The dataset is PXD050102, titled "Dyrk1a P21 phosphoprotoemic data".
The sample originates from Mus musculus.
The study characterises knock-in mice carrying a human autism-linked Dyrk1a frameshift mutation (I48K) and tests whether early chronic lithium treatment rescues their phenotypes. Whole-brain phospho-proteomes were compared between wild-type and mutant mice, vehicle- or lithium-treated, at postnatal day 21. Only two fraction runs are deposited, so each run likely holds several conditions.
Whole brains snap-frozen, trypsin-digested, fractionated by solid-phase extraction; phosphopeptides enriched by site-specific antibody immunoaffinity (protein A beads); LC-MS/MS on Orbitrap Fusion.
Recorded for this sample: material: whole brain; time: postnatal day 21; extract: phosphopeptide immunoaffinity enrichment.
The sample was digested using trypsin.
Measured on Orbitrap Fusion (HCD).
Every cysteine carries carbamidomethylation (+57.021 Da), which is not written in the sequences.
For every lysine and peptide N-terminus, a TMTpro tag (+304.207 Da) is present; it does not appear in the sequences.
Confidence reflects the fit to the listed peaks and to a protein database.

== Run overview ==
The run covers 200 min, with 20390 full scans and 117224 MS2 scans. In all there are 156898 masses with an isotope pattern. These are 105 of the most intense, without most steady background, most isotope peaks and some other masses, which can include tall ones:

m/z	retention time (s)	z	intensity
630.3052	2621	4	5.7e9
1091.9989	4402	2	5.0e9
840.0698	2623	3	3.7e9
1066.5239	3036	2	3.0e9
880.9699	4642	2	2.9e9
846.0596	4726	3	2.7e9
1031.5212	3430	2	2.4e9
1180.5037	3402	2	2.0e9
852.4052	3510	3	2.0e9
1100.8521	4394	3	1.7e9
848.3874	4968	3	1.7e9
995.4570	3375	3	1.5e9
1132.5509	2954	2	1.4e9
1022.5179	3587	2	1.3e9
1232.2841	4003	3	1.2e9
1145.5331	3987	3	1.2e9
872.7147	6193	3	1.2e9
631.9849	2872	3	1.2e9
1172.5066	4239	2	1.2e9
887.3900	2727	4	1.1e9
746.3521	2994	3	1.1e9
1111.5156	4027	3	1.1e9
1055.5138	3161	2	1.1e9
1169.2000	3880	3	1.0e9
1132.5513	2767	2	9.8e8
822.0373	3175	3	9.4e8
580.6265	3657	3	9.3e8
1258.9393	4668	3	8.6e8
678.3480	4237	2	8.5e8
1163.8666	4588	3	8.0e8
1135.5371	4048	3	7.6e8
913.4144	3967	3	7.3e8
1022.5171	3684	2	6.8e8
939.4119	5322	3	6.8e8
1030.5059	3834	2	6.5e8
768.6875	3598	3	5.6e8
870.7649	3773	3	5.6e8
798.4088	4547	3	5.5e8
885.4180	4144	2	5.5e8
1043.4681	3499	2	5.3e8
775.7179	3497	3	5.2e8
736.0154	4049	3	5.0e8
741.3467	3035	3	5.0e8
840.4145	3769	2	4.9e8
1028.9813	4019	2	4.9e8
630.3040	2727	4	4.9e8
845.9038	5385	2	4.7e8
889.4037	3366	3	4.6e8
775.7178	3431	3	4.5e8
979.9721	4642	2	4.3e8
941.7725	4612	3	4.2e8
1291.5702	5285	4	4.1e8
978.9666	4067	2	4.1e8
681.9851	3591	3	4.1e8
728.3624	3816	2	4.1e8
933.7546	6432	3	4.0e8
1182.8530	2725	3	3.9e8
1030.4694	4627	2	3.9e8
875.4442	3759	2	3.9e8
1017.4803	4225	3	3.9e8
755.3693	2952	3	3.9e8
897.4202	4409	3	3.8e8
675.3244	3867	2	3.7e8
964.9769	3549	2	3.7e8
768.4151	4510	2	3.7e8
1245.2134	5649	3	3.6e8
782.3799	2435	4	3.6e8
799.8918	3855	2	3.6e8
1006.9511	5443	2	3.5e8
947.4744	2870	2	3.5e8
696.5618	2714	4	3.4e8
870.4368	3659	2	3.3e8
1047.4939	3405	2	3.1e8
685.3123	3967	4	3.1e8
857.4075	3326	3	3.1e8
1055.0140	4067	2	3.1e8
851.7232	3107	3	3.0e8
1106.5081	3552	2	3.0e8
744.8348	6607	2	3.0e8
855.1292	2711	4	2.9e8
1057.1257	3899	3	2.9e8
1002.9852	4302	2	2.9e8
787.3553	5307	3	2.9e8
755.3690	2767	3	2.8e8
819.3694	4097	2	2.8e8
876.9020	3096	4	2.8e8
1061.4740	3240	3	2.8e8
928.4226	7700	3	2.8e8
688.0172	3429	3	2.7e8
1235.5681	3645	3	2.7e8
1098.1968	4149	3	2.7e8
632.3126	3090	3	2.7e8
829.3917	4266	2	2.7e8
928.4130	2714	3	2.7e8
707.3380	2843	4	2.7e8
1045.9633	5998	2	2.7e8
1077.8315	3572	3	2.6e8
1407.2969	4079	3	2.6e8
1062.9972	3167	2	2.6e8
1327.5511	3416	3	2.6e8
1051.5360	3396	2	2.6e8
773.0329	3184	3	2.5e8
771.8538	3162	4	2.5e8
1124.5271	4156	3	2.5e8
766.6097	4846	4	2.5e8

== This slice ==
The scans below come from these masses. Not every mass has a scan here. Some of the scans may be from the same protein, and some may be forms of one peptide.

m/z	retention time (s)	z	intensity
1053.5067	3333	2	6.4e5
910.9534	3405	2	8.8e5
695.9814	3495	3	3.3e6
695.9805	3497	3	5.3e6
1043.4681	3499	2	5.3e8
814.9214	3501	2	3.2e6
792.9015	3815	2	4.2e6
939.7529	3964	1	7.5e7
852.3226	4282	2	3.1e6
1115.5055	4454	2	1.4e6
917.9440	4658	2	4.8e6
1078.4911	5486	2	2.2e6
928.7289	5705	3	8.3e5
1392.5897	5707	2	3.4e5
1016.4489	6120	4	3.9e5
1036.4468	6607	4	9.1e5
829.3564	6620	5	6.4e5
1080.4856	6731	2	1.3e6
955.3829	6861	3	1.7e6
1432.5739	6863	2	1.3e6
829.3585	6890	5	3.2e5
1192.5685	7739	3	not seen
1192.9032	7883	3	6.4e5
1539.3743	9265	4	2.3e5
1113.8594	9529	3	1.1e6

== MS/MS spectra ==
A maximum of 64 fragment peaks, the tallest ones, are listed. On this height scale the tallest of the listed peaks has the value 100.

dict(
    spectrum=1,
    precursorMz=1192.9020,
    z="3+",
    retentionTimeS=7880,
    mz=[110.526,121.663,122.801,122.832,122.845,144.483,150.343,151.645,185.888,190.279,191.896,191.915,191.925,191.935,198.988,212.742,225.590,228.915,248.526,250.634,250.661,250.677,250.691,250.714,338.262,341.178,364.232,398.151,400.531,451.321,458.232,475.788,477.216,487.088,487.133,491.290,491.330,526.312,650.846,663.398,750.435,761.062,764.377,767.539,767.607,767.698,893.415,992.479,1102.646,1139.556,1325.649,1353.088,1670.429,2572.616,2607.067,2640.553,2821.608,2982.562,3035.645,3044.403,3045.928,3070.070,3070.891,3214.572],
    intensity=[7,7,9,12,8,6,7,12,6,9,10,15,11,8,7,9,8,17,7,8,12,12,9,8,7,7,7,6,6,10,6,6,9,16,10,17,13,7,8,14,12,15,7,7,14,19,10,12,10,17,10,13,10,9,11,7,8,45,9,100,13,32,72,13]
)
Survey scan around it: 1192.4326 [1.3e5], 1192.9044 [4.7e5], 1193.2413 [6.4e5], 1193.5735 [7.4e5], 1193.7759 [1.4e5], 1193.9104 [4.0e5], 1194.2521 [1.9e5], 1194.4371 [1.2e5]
Best candidate: ENTDEVFPDEQLS[Phospho]DGEN[Deamidated]GIPVGVSPDK
Confidence: 45%
Competing matches: ENTDEVFPDEQLS[Phospho]DGENGIPVGVSPDK isolated at M+1 (confidence 40%)
The extra dalton could be deamidation or an isotope peak.
Fragment assignments, taking the likeliest candidate: 1139.56 b_7; 663.40 y_3; 750.44 y_4; 992.48 b_6; 1102.65 y_8; 893.42 b_5; 451.32 y_1; 764.38 b_4

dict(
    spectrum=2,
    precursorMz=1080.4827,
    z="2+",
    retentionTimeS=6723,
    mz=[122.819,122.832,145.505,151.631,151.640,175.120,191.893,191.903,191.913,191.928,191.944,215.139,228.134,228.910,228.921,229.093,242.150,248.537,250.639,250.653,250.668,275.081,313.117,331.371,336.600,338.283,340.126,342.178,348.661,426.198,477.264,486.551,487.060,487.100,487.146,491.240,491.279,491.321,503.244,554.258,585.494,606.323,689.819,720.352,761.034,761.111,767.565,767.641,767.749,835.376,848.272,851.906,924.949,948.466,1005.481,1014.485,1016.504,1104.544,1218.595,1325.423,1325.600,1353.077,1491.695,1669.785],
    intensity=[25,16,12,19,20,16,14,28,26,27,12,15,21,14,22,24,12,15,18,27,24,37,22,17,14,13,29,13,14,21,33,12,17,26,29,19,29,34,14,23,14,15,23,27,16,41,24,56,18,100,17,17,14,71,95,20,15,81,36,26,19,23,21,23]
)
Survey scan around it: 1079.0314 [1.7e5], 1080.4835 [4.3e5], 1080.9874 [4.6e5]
Best candidate: GDQDDLGVNCLQNNLT[Phospho]
Confidence: 99%
Fragment assignments: 835.38 b_5; 1005.48 b_7; 1104.54 b_8; 948.47 b_6; 1218.60 b_9; 477.26 b_2; 720.35 b_4; 313.12 y_2; 1491.70 b_11; 1325.60 y_11; 215.14 y_2-H3PO4; 342.18 internal-NNL

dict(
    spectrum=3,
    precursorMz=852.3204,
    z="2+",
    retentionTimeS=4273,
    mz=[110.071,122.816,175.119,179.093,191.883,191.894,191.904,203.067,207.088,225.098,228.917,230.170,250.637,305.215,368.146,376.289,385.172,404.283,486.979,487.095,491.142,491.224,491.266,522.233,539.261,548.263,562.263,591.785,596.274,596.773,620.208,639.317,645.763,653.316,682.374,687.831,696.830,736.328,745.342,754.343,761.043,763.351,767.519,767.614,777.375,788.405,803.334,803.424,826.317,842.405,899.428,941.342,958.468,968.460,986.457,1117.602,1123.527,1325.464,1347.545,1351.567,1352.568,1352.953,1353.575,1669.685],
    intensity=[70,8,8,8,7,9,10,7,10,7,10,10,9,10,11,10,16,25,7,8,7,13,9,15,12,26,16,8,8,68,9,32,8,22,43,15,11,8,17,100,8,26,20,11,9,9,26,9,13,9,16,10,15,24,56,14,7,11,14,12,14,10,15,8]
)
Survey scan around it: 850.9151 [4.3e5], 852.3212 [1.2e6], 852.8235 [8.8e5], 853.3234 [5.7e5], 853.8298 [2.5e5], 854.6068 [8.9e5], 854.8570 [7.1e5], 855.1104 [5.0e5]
Best candidate: VYDCGSHS[Phospho]LS[Phospho]D
Confidence: 99%
Fragment assignments: 110.07 imm H; 596.77 b_8-H3PO4^2+; 986.46 b_6; 682.37 b_3; 803.33 p-H3PO4^2+; 404.28 b_1; 653.32 b_9-H3PO4^2+; 562.26 b_7^2+; 899.43 b_5; 958.47 a_6; 305.22 tag ion; 376.29 a_1; 620.21 y_5-H3PO4; 842.41 b_4; 645.76 b_8^2+; 1123.53 b_7; 203.07 y_2-H3PO4

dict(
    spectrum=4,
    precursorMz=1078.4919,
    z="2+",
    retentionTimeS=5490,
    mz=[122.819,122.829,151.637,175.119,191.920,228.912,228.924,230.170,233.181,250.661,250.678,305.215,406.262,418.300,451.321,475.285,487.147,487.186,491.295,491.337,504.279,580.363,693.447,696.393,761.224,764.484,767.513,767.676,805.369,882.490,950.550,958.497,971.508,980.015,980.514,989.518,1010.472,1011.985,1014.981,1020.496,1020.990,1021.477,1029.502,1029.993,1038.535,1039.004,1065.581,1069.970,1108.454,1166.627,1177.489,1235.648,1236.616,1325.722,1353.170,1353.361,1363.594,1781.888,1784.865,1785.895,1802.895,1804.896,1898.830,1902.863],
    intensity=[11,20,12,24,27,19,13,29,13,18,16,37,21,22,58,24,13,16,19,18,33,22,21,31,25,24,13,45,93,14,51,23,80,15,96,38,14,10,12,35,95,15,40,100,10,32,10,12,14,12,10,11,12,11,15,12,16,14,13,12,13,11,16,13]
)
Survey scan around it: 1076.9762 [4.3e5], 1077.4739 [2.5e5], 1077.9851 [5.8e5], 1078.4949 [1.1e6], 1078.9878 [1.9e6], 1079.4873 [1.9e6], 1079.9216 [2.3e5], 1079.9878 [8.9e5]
Best candidate: TS[Phospho]SYS[Phospho]TDGEALEK
Confidence: 35%
Competing matches: TS[Phospho]SY[Phospho]STDGEALEK (confidence 25%); TS[Phospho]S[Phospho]YSTDGEALEK (confidence 15%); TSS[Phospho]YS[Phospho]TDGEALEK (confidence 10%)
Localization is not certain.
Fragment assignments, taking the likeliest candidate: 451.32 y_1; 950.55 y_6; 1029.50 p-H3PO4^2+; 305.22 tag ion; 475.29 b_2-H3PO4; 764.48 y_4; 580.36 y_2; 406.26 b_1; 693.45 y_3; 1108.45 b_7-H3PO4; 1069.97 p-NH3^2+; 1166.63 y_8; 1235.65 y_9-H3PO4; 1065.58 y_7

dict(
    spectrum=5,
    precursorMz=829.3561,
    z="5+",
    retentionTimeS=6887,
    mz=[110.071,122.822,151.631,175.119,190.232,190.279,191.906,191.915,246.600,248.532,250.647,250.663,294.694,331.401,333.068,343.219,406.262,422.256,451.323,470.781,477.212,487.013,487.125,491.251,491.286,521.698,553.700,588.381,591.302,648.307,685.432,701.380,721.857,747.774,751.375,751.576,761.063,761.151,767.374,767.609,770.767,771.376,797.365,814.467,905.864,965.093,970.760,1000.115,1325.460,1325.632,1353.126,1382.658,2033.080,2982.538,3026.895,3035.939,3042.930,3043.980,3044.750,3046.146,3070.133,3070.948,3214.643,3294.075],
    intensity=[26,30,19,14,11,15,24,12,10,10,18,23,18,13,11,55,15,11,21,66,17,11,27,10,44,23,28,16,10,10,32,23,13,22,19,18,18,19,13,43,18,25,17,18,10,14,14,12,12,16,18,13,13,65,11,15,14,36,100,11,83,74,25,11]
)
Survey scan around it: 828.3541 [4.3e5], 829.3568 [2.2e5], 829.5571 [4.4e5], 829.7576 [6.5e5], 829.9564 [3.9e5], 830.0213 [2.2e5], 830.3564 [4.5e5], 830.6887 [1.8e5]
Best candidate: TPS[Phospho]ELHNDNFS[Phospho]LS[Phospho]TIAEGS[Phospho]HPNDDPSAPHK
Confidence: 35%
Competing matches: TPS[Phospho]ELHNDNFS[Phospho]LST[Phospho]IAEGS[Phospho]HPNDDPSAPHK (confidence 20%); TPS[Phospho]ELHNDNFS[Phospho]LS[Phospho]T[Phospho]IAEGSHPNDDPSAPHK (confidence 15%); TPS[Phospho]ELHNDNFSLS[Phospho]T[Phospho]IAEGS[Phospho]HPNDDPSAPHK (confidence 15%)
Localization is not certain.
Fragment assignments, taking the likeliest candidate: 3070.13 b_23-H2O; 470.78 y_6^2+; 343.22 y_3^2+; 685.43 y_3; 110.07 imm H; 701.38 b_4-H3PO4; 451.32 y_1; 751.38 y_11-NH3^2+; 294.69 y_2^2+; 814.47 b_5-H3PO4; 588.38 y_2; 406.26 b_1; 422.26 y_5^2+

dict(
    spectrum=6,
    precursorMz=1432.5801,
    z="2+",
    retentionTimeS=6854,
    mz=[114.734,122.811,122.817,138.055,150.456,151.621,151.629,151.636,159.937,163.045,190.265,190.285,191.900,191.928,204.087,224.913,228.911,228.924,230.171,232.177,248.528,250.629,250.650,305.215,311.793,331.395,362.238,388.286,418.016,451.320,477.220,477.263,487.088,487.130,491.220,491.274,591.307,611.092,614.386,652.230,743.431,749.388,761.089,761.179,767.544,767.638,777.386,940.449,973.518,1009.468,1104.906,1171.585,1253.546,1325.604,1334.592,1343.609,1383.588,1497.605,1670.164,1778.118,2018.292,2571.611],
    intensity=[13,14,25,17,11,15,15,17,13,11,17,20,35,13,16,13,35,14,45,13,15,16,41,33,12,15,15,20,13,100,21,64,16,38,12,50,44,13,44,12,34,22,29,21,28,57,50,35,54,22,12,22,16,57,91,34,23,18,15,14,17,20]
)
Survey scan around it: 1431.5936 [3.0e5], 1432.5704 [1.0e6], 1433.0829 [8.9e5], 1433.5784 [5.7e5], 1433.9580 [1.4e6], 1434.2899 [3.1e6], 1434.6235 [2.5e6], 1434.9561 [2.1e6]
Best candidate: GDNWYS[Phospho]EDEDT[Phospho]DTEEYK
Confidence: 98%
Fragment assignments: 451.32 y_1; 477.26 b_2; 973.52 y_5; 777.39 b_4; 591.31 b_3; 614.39 y_2; 940.45 b_5; 743.43 y_3; 305.22 tag ion; 1383.59 p-H3PO4^2+; 1171.59 y_7-H3PO4; 1009.47 b_6-H3PO4; 749.39 a_4; 1497.61 b_10-H3PO4; 1253.55 b_8-H3PO4; 362.24 b_1

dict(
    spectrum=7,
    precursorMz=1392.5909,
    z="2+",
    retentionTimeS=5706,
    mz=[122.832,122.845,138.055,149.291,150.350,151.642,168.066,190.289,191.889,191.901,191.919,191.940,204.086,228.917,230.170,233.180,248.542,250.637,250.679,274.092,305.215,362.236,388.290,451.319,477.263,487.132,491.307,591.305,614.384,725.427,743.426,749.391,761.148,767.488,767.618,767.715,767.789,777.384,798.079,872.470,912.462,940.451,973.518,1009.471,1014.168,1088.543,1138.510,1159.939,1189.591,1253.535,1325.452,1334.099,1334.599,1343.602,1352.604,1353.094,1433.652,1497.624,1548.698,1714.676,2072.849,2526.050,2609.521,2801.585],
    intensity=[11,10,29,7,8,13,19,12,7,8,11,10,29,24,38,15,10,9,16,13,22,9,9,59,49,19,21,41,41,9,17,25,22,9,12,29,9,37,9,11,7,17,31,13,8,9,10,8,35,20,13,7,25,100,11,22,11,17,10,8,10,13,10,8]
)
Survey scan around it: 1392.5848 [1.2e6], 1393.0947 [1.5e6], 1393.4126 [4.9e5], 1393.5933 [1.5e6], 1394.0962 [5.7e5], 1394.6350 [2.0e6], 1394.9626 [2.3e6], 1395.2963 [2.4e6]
Against scan 6, this peptide measures about 79.98 Da lighter. Shared peaks include scan 6's b_2, b_3, b_4, b_5, y_1, y_2, y_3 and y_5.
Best candidate: GDNWYS[Phospho]EDEDTDTEEYK
Confidence: 99%
Fragment assignments: 1343.60 p-H3PO4^2+; 451.32 y_1; 477.26 b_2; 614.38 y_2; 591.31 b_3; 777.38 b_4; 1189.59 y_7; 973.52 y_5; 749.39 a_4; 305.22 tag ion; 1253.54 b_8-H3PO4; 743.43 y_3; 1497.62 b_10-H3PO4; 940.45 b_5; 1009.47 b_6-H3PO4; 1433.65 y_9; 872.47 y_4; 1138.51 b_7-H3PO4; 1548.70 y_10; 1088.54 y_6; 362.24 b_1

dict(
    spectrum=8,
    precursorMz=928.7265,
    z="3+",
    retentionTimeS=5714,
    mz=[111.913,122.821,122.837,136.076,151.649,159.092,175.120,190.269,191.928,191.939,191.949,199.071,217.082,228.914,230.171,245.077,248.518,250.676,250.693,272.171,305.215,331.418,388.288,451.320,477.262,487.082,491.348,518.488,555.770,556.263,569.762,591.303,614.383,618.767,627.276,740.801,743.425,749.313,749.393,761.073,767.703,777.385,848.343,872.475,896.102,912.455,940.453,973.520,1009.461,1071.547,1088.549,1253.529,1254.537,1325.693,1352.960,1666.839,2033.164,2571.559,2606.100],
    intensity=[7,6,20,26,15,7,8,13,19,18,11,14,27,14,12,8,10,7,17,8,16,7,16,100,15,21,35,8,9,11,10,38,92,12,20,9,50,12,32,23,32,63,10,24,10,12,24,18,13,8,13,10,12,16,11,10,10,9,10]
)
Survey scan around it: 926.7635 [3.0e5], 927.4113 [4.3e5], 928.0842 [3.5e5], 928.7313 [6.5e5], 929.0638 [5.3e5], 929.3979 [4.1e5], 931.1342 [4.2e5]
Same neutral mass as scan 7, in a different charge state and at about the same time. The peaks in common include scan 7's b_4, b_5, y_1, y_2, y_3, y_4, y_5 and y_6.
Best candidate: GDNWYS[Phospho]EDEDTDTEEYK
Confidence: 99%
Fragment assignments: 451.32 y_1; 614.38 y_2; 777.39 b_4; 743.43 y_3; 591.30 b_3; 749.39 a_4; 217.08 internal-DT; 136.08 imm Y; 872.48 y_4; 940.45 b_5; 973.52 y_5; 305.22 tag ion; 477.26 b_2; 199.07 internal-DT-H2O; 1009.46 b_6-H3PO4; 1088.55 y_6; 1254.54 b_8-H3PO4 isotope; 912.46 a_5; 1253.53 b_8-H3PO4; 245.08 internal-ED; 159.09 imm W

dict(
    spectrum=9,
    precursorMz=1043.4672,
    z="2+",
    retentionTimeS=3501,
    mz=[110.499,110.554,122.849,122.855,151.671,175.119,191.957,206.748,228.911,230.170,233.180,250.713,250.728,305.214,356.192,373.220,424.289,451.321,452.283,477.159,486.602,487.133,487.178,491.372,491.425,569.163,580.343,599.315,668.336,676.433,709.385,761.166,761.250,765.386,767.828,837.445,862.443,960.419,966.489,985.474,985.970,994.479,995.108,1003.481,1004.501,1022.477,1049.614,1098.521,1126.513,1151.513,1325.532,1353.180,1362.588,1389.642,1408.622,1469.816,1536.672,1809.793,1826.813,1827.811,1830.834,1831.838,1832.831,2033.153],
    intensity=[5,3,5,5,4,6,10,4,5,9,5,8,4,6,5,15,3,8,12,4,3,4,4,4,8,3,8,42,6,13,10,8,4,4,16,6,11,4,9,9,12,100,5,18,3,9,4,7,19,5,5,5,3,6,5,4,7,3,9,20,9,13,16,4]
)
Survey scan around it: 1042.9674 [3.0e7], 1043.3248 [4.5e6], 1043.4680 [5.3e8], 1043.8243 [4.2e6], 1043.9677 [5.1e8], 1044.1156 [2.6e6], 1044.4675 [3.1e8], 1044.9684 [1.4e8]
Best candidate: FQEQECPPS[Phospho]PEPTR
Confidence: 99%
Fragment assignments: 994.48 p-H3PO4^2+; 599.32 y_5; 1126.51 b_6; 373.22 y_3; 452.28 b_1; 862.44 y_8-H3PO4; 709.39 b_3; 966.49 b_5; 1022.48 y_9-H3PO4; 580.34 b_2; 1098.52 a_6; 1536.67 y_13-H3PO4; 1389.64 b_9-H3PO4; 668.34 y_6-H3PO4; 837.45 b_4; 305.21 tag ion; 175.12 y_1; 356.19 y_3-NH3; 1408.62 y_12-H3PO4; 1151.51 y_10-H3PO4; 960.42 y_8; 765.39 y_7-H3PO4; 424.29 a_1

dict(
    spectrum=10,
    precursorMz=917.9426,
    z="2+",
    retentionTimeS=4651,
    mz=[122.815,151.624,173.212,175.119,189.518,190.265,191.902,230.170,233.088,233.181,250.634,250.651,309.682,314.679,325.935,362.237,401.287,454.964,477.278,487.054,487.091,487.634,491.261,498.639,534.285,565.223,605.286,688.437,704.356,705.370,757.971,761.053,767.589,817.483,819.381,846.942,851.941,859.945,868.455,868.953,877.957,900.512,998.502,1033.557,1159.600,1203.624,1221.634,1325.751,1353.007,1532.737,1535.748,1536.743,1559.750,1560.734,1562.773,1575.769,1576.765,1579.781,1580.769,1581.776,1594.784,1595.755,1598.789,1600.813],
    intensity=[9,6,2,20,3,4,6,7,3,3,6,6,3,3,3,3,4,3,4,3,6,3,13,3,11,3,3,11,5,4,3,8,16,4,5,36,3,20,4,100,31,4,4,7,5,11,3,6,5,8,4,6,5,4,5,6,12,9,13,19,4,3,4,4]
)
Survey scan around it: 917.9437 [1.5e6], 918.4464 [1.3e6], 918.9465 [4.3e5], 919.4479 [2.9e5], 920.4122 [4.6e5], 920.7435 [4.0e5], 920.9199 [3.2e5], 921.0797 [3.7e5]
Best candidate: GGDTS[Phospho]DTESSIIIR
Confidence: 75%
Competing matches: GGDT[Phospho]SDTESSIIIR (confidence 15%); GGDTSDT[Phospho]ESSIIIR (confidence 5%)
Localization is not certain.
Fragment assignments, taking the likeliest candidate: 868.95 p-H3PO4^2+; 175.12 y_1; 534.29 b_3; 1203.62 y_11-H3PO4; 688.44 y_6; 1033.56 y_9; 1562.77 b_13-H3PO4; 704.36 b_5-H3PO4; 819.38 b_6-H3PO4; 817.48 y_7; 900.51 y_8-H2O; 401.29 y_3; 362.24 b_1

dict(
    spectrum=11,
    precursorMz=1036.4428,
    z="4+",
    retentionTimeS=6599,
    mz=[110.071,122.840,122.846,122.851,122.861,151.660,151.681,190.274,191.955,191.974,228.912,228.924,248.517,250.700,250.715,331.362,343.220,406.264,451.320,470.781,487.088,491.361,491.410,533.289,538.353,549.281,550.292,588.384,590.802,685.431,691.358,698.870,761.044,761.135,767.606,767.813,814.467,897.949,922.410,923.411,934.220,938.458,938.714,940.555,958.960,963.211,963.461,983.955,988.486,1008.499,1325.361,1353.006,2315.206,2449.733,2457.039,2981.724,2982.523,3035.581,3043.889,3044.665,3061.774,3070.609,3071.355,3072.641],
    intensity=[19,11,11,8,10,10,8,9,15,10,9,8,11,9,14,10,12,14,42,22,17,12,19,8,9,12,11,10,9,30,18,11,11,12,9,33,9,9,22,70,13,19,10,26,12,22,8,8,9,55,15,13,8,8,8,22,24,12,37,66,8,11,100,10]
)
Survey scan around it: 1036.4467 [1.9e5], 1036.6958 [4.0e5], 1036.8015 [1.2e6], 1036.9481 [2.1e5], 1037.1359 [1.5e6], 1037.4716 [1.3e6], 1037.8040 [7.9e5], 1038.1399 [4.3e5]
Best candidate: TPS[Phospho]ELHNDNFS[Phospho]LS[Phospho]T[Phospho]IAEGSHPNDDPSAPHK
Confidence: 40%
Competing matches: TPS[Phospho]ELHNDNFS[Phospho]LS[Phospho]TIAEGS[Phospho]HPNDDPSAPHK (confidence 20%); TPS[Phospho]ELHNDNFS[Phospho]LST[Phospho]IAEGS[Phospho]HPNDDPSAPHK (confidence 10%); TPS[Phospho]ELHNDNFSLS[Phospho]T[Phospho]IAEGS[Phospho]HPNDDPSAPHK (confidence 10%)
Localization is not certain.
Fragment assignments, taking the likeliest candidate: 451.32 y_1; 685.43 y_3; 940.56 y_6; 470.78 y_6^2+; 110.07 imm H; 691.36 y_10^2+; 406.26 b_1; 343.22 y_3^2+; 588.38 y_2; 590.80 b_8-H3PO4^2+; 988.49 y_16^2+; 814.47 b_5-H3PO4; 533.29 b_7-H3PO4^2+

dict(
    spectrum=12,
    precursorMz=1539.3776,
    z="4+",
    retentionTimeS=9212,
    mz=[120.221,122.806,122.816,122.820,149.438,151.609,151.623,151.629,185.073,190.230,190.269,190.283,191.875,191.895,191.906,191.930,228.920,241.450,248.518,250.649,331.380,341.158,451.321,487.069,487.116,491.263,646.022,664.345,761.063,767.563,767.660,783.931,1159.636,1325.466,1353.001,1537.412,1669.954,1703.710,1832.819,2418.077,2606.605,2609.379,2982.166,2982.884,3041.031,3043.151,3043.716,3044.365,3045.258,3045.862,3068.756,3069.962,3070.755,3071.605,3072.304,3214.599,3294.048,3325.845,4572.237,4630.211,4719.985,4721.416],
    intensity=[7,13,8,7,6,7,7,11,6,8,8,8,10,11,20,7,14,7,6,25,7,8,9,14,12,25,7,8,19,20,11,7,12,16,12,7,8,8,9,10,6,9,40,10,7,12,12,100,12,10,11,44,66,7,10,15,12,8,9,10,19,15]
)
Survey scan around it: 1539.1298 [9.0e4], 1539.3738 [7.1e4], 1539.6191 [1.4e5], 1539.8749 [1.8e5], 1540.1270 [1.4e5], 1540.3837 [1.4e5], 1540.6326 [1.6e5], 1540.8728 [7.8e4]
Best candidate: no peptide assigned

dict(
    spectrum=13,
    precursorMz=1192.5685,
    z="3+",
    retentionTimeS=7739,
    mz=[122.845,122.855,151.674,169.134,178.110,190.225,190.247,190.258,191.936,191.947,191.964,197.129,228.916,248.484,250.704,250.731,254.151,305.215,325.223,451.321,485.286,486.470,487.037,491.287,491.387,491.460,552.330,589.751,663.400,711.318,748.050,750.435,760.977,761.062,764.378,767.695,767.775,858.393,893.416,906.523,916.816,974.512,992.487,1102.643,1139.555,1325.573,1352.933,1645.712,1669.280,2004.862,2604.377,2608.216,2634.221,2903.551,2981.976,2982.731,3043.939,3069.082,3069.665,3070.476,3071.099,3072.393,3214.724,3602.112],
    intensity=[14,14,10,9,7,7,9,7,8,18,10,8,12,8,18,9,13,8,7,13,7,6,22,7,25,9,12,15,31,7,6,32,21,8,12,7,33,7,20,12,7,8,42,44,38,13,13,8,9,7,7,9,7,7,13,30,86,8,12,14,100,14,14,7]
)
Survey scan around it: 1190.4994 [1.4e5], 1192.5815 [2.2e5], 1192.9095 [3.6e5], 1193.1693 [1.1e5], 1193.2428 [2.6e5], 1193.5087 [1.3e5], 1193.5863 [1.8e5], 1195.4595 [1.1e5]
Best candidate: ENTDEVFPDEQLS[Phospho]DGENGIPVGVSPDK
Confidence: 90%
Fragment assignments: 1102.64 y_8; 992.49 b_6; 1139.56 b_7; 750.44 y_4; 663.40 y_3; 893.42 b_5; 451.32 y_1; 254.15 internal-PVG; 906.52 y_6; 764.38 b_4; 305.22 tag ion

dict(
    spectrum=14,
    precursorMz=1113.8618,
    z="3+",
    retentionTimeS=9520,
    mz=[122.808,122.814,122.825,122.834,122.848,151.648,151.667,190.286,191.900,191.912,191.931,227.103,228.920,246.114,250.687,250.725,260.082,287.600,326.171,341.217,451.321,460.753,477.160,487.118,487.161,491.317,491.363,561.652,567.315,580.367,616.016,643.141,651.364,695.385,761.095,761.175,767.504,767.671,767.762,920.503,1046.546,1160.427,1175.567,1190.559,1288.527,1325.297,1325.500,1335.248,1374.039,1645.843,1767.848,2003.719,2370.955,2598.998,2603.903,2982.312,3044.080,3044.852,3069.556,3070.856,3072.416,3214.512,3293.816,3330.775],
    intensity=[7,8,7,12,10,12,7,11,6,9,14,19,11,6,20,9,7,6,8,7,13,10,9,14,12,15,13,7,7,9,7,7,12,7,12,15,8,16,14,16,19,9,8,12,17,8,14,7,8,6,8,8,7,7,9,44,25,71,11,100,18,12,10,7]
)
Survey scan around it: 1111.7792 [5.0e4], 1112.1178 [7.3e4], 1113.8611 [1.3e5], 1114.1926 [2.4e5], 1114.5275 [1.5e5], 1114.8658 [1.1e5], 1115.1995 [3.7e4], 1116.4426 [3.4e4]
Best candidate: TTGSPS[Phospho]DEEPEVLQVLEGS[Phospho]PQDEK
Confidence: 85%
Fragment assignments: 1046.55 y_7-H3PO4; 1288.53 b_9; 920.50 y_5; 451.32 y_1; 1190.56 b_9-H3PO4; 651.36 b_4; 460.75 y_5^2+; 580.37 y_2; 695.39 y_3

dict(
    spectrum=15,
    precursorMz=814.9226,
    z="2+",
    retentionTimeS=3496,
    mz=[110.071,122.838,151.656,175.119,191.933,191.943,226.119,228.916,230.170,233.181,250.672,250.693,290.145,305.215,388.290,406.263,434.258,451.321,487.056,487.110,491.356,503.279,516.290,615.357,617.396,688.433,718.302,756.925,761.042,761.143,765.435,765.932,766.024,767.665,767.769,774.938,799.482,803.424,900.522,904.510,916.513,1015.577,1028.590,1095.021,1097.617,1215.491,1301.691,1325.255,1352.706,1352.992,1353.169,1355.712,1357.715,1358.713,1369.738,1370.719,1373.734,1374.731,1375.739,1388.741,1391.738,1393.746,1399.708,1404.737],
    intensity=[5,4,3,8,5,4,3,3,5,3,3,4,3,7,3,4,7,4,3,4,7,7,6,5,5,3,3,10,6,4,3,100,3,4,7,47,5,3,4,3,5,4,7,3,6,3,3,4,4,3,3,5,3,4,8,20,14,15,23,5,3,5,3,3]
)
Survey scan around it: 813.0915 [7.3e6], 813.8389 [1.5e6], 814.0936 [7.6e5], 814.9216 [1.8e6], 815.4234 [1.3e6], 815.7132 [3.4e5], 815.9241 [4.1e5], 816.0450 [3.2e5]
Best candidate: ES[Phospho]QTALVVNQR
Confidence: 99%
Fragment assignments: 765.93 p-H3PO4^2+; 175.12 y_1; 434.26 b_1; 503.28 b_2-H3PO4; 305.22 tag ion; 1028.59 y_9; 1097.62 y_10-H3PO4; 516.29 y_4; 916.51 b_6-H3PO4; 799.48 y_7; 615.36 y_5; 1015.58 b_7-H3PO4; 900.52 y_8; 406.26 a_1; 803.42 b_5-H3PO4

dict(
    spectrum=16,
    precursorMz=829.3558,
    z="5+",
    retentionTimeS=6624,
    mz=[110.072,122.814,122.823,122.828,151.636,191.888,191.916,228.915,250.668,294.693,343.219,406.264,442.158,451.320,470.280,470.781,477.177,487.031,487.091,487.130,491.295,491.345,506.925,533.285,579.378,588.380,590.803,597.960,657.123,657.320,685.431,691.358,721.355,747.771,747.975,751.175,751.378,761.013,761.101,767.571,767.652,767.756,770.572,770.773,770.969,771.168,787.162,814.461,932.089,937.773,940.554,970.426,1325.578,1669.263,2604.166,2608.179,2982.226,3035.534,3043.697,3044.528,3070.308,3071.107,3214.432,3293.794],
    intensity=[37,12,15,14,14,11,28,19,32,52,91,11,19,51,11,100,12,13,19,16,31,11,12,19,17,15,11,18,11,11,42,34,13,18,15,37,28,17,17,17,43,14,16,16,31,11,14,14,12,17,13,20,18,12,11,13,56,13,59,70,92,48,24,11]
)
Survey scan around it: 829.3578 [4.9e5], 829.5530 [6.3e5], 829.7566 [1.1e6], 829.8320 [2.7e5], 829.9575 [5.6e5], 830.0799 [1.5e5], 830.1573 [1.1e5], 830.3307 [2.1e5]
Best candidate: TPS[Phospho]ELHNDNFS[Phospho]LS[Phospho]TIAEGS[Phospho]HPNDDPSAPHK
Confidence: 30%
Competing matches: TPS[Phospho]ELHNDNFSLS[Phospho]T[Phospho]IAEGS[Phospho]HPNDDPSAPHK (confidence 20%); TPS[Phospho]ELHNDNFS[Phospho]LS[Phospho]T[Phospho]IAEGSHPNDDPSAPHK (confidence 15%); TPS[Phospho]ELHNDNFS[Phospho]LST[Phospho]IAEGS[Phospho]HPNDDPSAPHK (confidence 15%)
Localization is not certain.
Fragment assignments, taking the likeliest candidate: 470.78 y_6^2+; 343.22 y_3^2+; 294.69 y_2^2+; 451.32 y_1; 685.43 y_3; 110.07 imm H; 691.36 y_10^2+; 751.38 y_11-NH3^2+; 442.16 internal-PNDD; 533.29 b_7-H3PO4^2+; 588.38 y_2; 814.46 b_5-H3PO4; 940.55 y_6; 721.36 b_10-H3PO4^2+; 506.93 y_11^3+; 590.80 b_8-H3PO4^2+; 406.26 b_1

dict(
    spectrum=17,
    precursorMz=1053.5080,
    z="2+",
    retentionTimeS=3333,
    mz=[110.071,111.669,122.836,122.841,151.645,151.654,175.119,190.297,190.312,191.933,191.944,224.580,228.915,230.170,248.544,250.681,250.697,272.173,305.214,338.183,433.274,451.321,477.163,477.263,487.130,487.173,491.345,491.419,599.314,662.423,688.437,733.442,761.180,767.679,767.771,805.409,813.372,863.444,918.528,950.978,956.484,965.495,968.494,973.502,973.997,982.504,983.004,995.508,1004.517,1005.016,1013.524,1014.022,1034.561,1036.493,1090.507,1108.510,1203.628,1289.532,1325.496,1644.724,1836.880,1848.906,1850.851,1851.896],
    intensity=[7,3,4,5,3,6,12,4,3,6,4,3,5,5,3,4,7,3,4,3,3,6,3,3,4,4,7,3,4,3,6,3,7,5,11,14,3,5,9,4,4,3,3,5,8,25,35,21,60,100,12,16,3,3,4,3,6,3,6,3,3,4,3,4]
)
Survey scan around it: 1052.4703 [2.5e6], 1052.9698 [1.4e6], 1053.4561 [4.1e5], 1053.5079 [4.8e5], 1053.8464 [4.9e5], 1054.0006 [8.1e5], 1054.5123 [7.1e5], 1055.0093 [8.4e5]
Best candidate: DRGGDTS[Phospho]DTESSIIIR
Confidence: 65%
Competing matches: DRGGDT[Phospho]SDTESSIIIR (confidence 25%)
Localization is not certain.
Fragment assignments, taking the likeliest candidate: 1005.02 p-H3PO4^2+ isotope; 1004.52 p-H3PO4^2+; 805.41 b_5; 175.12 y_1; 918.53 y_8; 688.44 y_6; 1203.63 y_11-H3PO4; 1090.51 b_8-H3PO4; 305.21 tag ion; 1289.53 b_9

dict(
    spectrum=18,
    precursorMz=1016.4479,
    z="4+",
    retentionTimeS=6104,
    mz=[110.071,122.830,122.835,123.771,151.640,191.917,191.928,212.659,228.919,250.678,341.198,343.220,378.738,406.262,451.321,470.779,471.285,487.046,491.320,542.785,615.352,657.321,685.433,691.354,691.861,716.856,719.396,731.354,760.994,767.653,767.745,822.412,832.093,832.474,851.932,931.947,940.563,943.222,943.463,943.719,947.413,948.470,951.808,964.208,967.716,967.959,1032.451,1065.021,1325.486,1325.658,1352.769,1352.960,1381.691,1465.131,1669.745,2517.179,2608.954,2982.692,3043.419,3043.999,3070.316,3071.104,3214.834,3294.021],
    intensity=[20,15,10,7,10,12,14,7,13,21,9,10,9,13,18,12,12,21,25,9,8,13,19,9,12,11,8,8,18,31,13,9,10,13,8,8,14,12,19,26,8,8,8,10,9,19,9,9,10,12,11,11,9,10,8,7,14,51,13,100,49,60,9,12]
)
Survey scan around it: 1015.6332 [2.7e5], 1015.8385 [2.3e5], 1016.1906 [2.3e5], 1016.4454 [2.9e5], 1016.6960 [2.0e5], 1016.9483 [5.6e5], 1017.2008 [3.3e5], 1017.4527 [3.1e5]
Best candidate: TPSELHNDNFS[Phospho]LS[Phospho]T[Phospho]IAEGSHPNDDPSAPHK
Confidence: 50%
Competing matches: TPSELHNDNFS[Phospho]LS[Phospho]TIAEGS[Phospho]HPNDDPSAPHK (confidence 10%); TPSELHNDNFSLS[Phospho]T[Phospho]IAEGS[Phospho]HPNDDPSAPHK (confidence 5%); TPSELHNDNFS[Phospho]LST[Phospho]IAEGS[Phospho]HPNDDPSAPHK (confidence 5%)
Localization is not certain.
Fragment assignments, taking the likeliest candidate: 110.07 imm H; 685.43 y_3; 451.32 y_1; 940.56 y_6; 832.47 b_5; 406.26 b_1; 471.29 y_6^2+ isotope; 691.86 y_10^2+ isotope; 470.78 y_6^2+; 343.22 y_3^2+; 691.35 y_10^2+; 378.74 y_4^2+; 1381.69 y_10; 931.95 y_15^2+; 719.40 b_4

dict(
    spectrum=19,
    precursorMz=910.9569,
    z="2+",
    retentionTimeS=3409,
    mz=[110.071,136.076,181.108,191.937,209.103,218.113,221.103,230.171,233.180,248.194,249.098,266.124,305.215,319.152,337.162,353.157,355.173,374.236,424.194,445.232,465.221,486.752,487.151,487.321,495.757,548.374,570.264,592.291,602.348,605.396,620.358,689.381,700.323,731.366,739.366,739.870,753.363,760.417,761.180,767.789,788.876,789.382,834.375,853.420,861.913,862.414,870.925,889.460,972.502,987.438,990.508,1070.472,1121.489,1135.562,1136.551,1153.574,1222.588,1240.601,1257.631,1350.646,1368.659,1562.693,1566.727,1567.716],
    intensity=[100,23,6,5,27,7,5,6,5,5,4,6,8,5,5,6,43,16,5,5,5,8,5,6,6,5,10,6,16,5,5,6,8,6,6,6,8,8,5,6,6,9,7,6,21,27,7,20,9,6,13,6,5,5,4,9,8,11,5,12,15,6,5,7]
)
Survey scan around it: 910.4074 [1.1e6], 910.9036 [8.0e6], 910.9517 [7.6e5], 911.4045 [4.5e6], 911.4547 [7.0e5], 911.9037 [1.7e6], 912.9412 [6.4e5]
Best candidate: none found

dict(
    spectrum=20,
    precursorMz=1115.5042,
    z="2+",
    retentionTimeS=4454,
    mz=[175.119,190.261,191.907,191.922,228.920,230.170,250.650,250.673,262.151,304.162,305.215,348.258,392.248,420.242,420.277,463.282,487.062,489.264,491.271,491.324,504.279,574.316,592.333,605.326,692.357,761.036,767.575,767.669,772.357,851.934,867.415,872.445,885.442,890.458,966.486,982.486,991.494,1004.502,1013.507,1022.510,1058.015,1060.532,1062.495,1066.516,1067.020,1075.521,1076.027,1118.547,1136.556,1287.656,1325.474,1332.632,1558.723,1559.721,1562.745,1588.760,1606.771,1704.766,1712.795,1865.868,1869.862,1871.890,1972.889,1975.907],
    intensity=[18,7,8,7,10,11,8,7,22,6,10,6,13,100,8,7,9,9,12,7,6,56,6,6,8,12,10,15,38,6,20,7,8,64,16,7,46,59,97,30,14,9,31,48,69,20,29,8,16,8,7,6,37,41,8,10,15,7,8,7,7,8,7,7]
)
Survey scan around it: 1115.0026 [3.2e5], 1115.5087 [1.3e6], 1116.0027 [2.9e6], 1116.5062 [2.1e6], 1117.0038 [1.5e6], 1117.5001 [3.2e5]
Best candidate: DAT[Phospho]PESCSLLPQNEER
Confidence: 99%
Fragment assignments: 420.24 b_1; 1067.02 p-H3PO4^2+ isotope; 574.32 b_3-H3PO4; 1066.52 p-H3PO4^2+; 1559.72 y_13 isotope; 772.36 y_6; 1558.72 y_13; 175.12 y_1; 392.25 a_1; 491.27 b_2; 305.22 tag ion; 885.44 y_7; 1712.80 y_15-H3PO4; 463.28 a_2; 1332.63 y_11; 304.16 y_2

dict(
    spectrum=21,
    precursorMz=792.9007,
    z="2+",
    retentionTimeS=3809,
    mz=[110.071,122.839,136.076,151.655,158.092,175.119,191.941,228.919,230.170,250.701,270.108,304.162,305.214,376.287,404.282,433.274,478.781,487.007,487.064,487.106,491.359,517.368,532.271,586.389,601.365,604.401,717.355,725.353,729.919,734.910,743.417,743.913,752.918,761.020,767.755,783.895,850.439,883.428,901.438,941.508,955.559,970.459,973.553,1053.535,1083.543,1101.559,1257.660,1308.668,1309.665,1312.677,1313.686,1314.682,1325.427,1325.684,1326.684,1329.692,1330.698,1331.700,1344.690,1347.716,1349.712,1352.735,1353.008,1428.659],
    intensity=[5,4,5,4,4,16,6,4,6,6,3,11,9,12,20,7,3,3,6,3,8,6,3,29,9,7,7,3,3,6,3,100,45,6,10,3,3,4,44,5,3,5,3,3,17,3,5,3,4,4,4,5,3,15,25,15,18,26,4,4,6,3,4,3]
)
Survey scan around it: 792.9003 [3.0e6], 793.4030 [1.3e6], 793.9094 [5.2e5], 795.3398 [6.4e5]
Best candidate: VLS[Phospho]PSGQVEER
Confidence: 98%
Fragment assignments: 743.91 p-H3PO4^2+; 901.44 y_8; 586.39 b_3-H3PO4; 404.28 b_1; 1083.54 y_10-H3PO4; 175.12 y_1; 376.29 a_1; 304.16 y_2; 305.21 tag ion; 717.36 y_6; 517.37 b_2; 970.46 y_9-H3PO4; 883.43 y_8-H2O; 158.09 y_1-NH3; 532.27 y_4; 783.90 p-H2O^2+; 955.56 b_7-H3PO4; 1053.54 b_7; 850.44 b_5-H2O

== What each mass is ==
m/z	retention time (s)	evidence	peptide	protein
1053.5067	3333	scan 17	DRGGDTS[Phospho]DTESSIIIR (site uncertain)	Sp100
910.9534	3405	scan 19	unassigned	-
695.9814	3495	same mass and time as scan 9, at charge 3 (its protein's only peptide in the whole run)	FQEQECPPS[Phospho]PEPTR	Rras2 (rests on one peptide)
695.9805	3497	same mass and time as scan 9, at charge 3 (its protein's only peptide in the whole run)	FQEQECPPS[Phospho]PEPTR	Rras2 (rests on one peptide)
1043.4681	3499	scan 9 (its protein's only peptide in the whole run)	FQEQECPPS[Phospho]PEPTR	Rras2 (rests on one peptide)
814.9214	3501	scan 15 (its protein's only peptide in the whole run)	ES[Phospho]QTALVVNQR	Tmem100 (rests on one peptide)
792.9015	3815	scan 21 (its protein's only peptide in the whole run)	VLS[Phospho]PSGQVEER	Mrm3 (rests on one peptide)
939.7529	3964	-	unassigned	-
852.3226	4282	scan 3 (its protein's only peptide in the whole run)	VYDCGSHS[Phospho]LS[Phospho]D	Slitrk1 (rests on one peptide)
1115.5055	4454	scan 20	DAT[Phospho]PESCSLLPQNEER	Sp100
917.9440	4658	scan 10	GGDTS[Phospho]DTESSIIIR (site uncertain)	Sp100
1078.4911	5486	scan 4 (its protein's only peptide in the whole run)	TS[Phospho]SYS[Phospho]TDGEALEK (only a guess)	Plekhh1, if the peptide is right (rests on one peptide)
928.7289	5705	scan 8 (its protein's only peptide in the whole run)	GDNWYS[Phospho]EDEDTDTEEYK	Ric8b (rests on one peptide)
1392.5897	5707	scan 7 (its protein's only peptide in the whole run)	GDNWYS[Phospho]EDEDTDTEEYK	Ric8b (rests on one peptide)
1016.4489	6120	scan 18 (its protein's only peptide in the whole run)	TPSELHNDNFS[Phospho]LS[Phospho]T[Phospho]IAEGSHPNDDPSAPHK (only a guess)	Cspg5, if the peptide is right (rests on one peptide)
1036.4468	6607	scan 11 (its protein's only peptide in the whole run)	TPS[Phospho]ELHNDNFS[Phospho]LS[Phospho]T[Phospho]IAEGSHPNDDPSAPHK (only a guess)	Cspg5, if the peptide is right (rests on one peptide)
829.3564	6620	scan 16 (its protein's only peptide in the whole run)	TPS[Phospho]ELHNDNFS[Phospho]LS[Phospho]TIAEGS[Phospho]HPNDDPSAPHK (site uncertain)	Cspg5 (rests on one peptide)
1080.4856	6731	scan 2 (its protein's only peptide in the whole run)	GDQDDLGVNCLQNNLT[Phospho]	Cspg5 (or a close relative) (rests on one peptide)
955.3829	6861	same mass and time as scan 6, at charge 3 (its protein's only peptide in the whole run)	GDNWYS[Phospho]EDEDT[Phospho]DTEEYK	Ric8b (rests on one peptide)
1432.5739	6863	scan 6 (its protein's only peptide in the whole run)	GDNWYS[Phospho]EDEDT[Phospho]DTEEYK	Ric8b (rests on one peptide)
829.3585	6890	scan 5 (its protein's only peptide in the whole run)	TPS[Phospho]ELHNDNFS[Phospho]LS[Phospho]TIAEGS[Phospho]HPNDDPSAPHK (site uncertain)	Cspg5 (rests on one peptide)
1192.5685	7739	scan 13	ENTDEVFPDEQLS[Phospho]DGENGIPVGVSPDK	Ttbk2
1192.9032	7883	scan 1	ENTDEVFPDEQLS[Phospho]DGEN[Deamidated]GIPVGVSPDK (uncertain)	Ttbk2
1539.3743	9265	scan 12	unassigned	-
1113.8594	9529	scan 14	TTGSPS[Phospho]DEEPEVLQVLEGS[Phospho]PQDEK	Ttbk2

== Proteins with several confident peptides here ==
- Scans 1, 13 and 14: 2 peptides of Tau-tubulin kinase 2 (Ttbk2, Q3UVR3). These scans cover residues 341-367 and 574-597 of its 1243 residues.
- Scans 2, 5 and 16: 2 peptides of Isoform 2 of Chondroitin sulfate proteoglycan 5 (Cspg5, Q71M36-2). These scans cover residues 465-494 and 524-539 of its 539 residues. 1 of the peptides could also come from a close relative. Scans 11 and 18 may belong here too.
- Scans 10, 17 and 20: 3 peptides of Nuclear autoantigen Sp-100 (Sp100, O35892). These scans cover residues 207-222 and 308-323 of its 482 residues.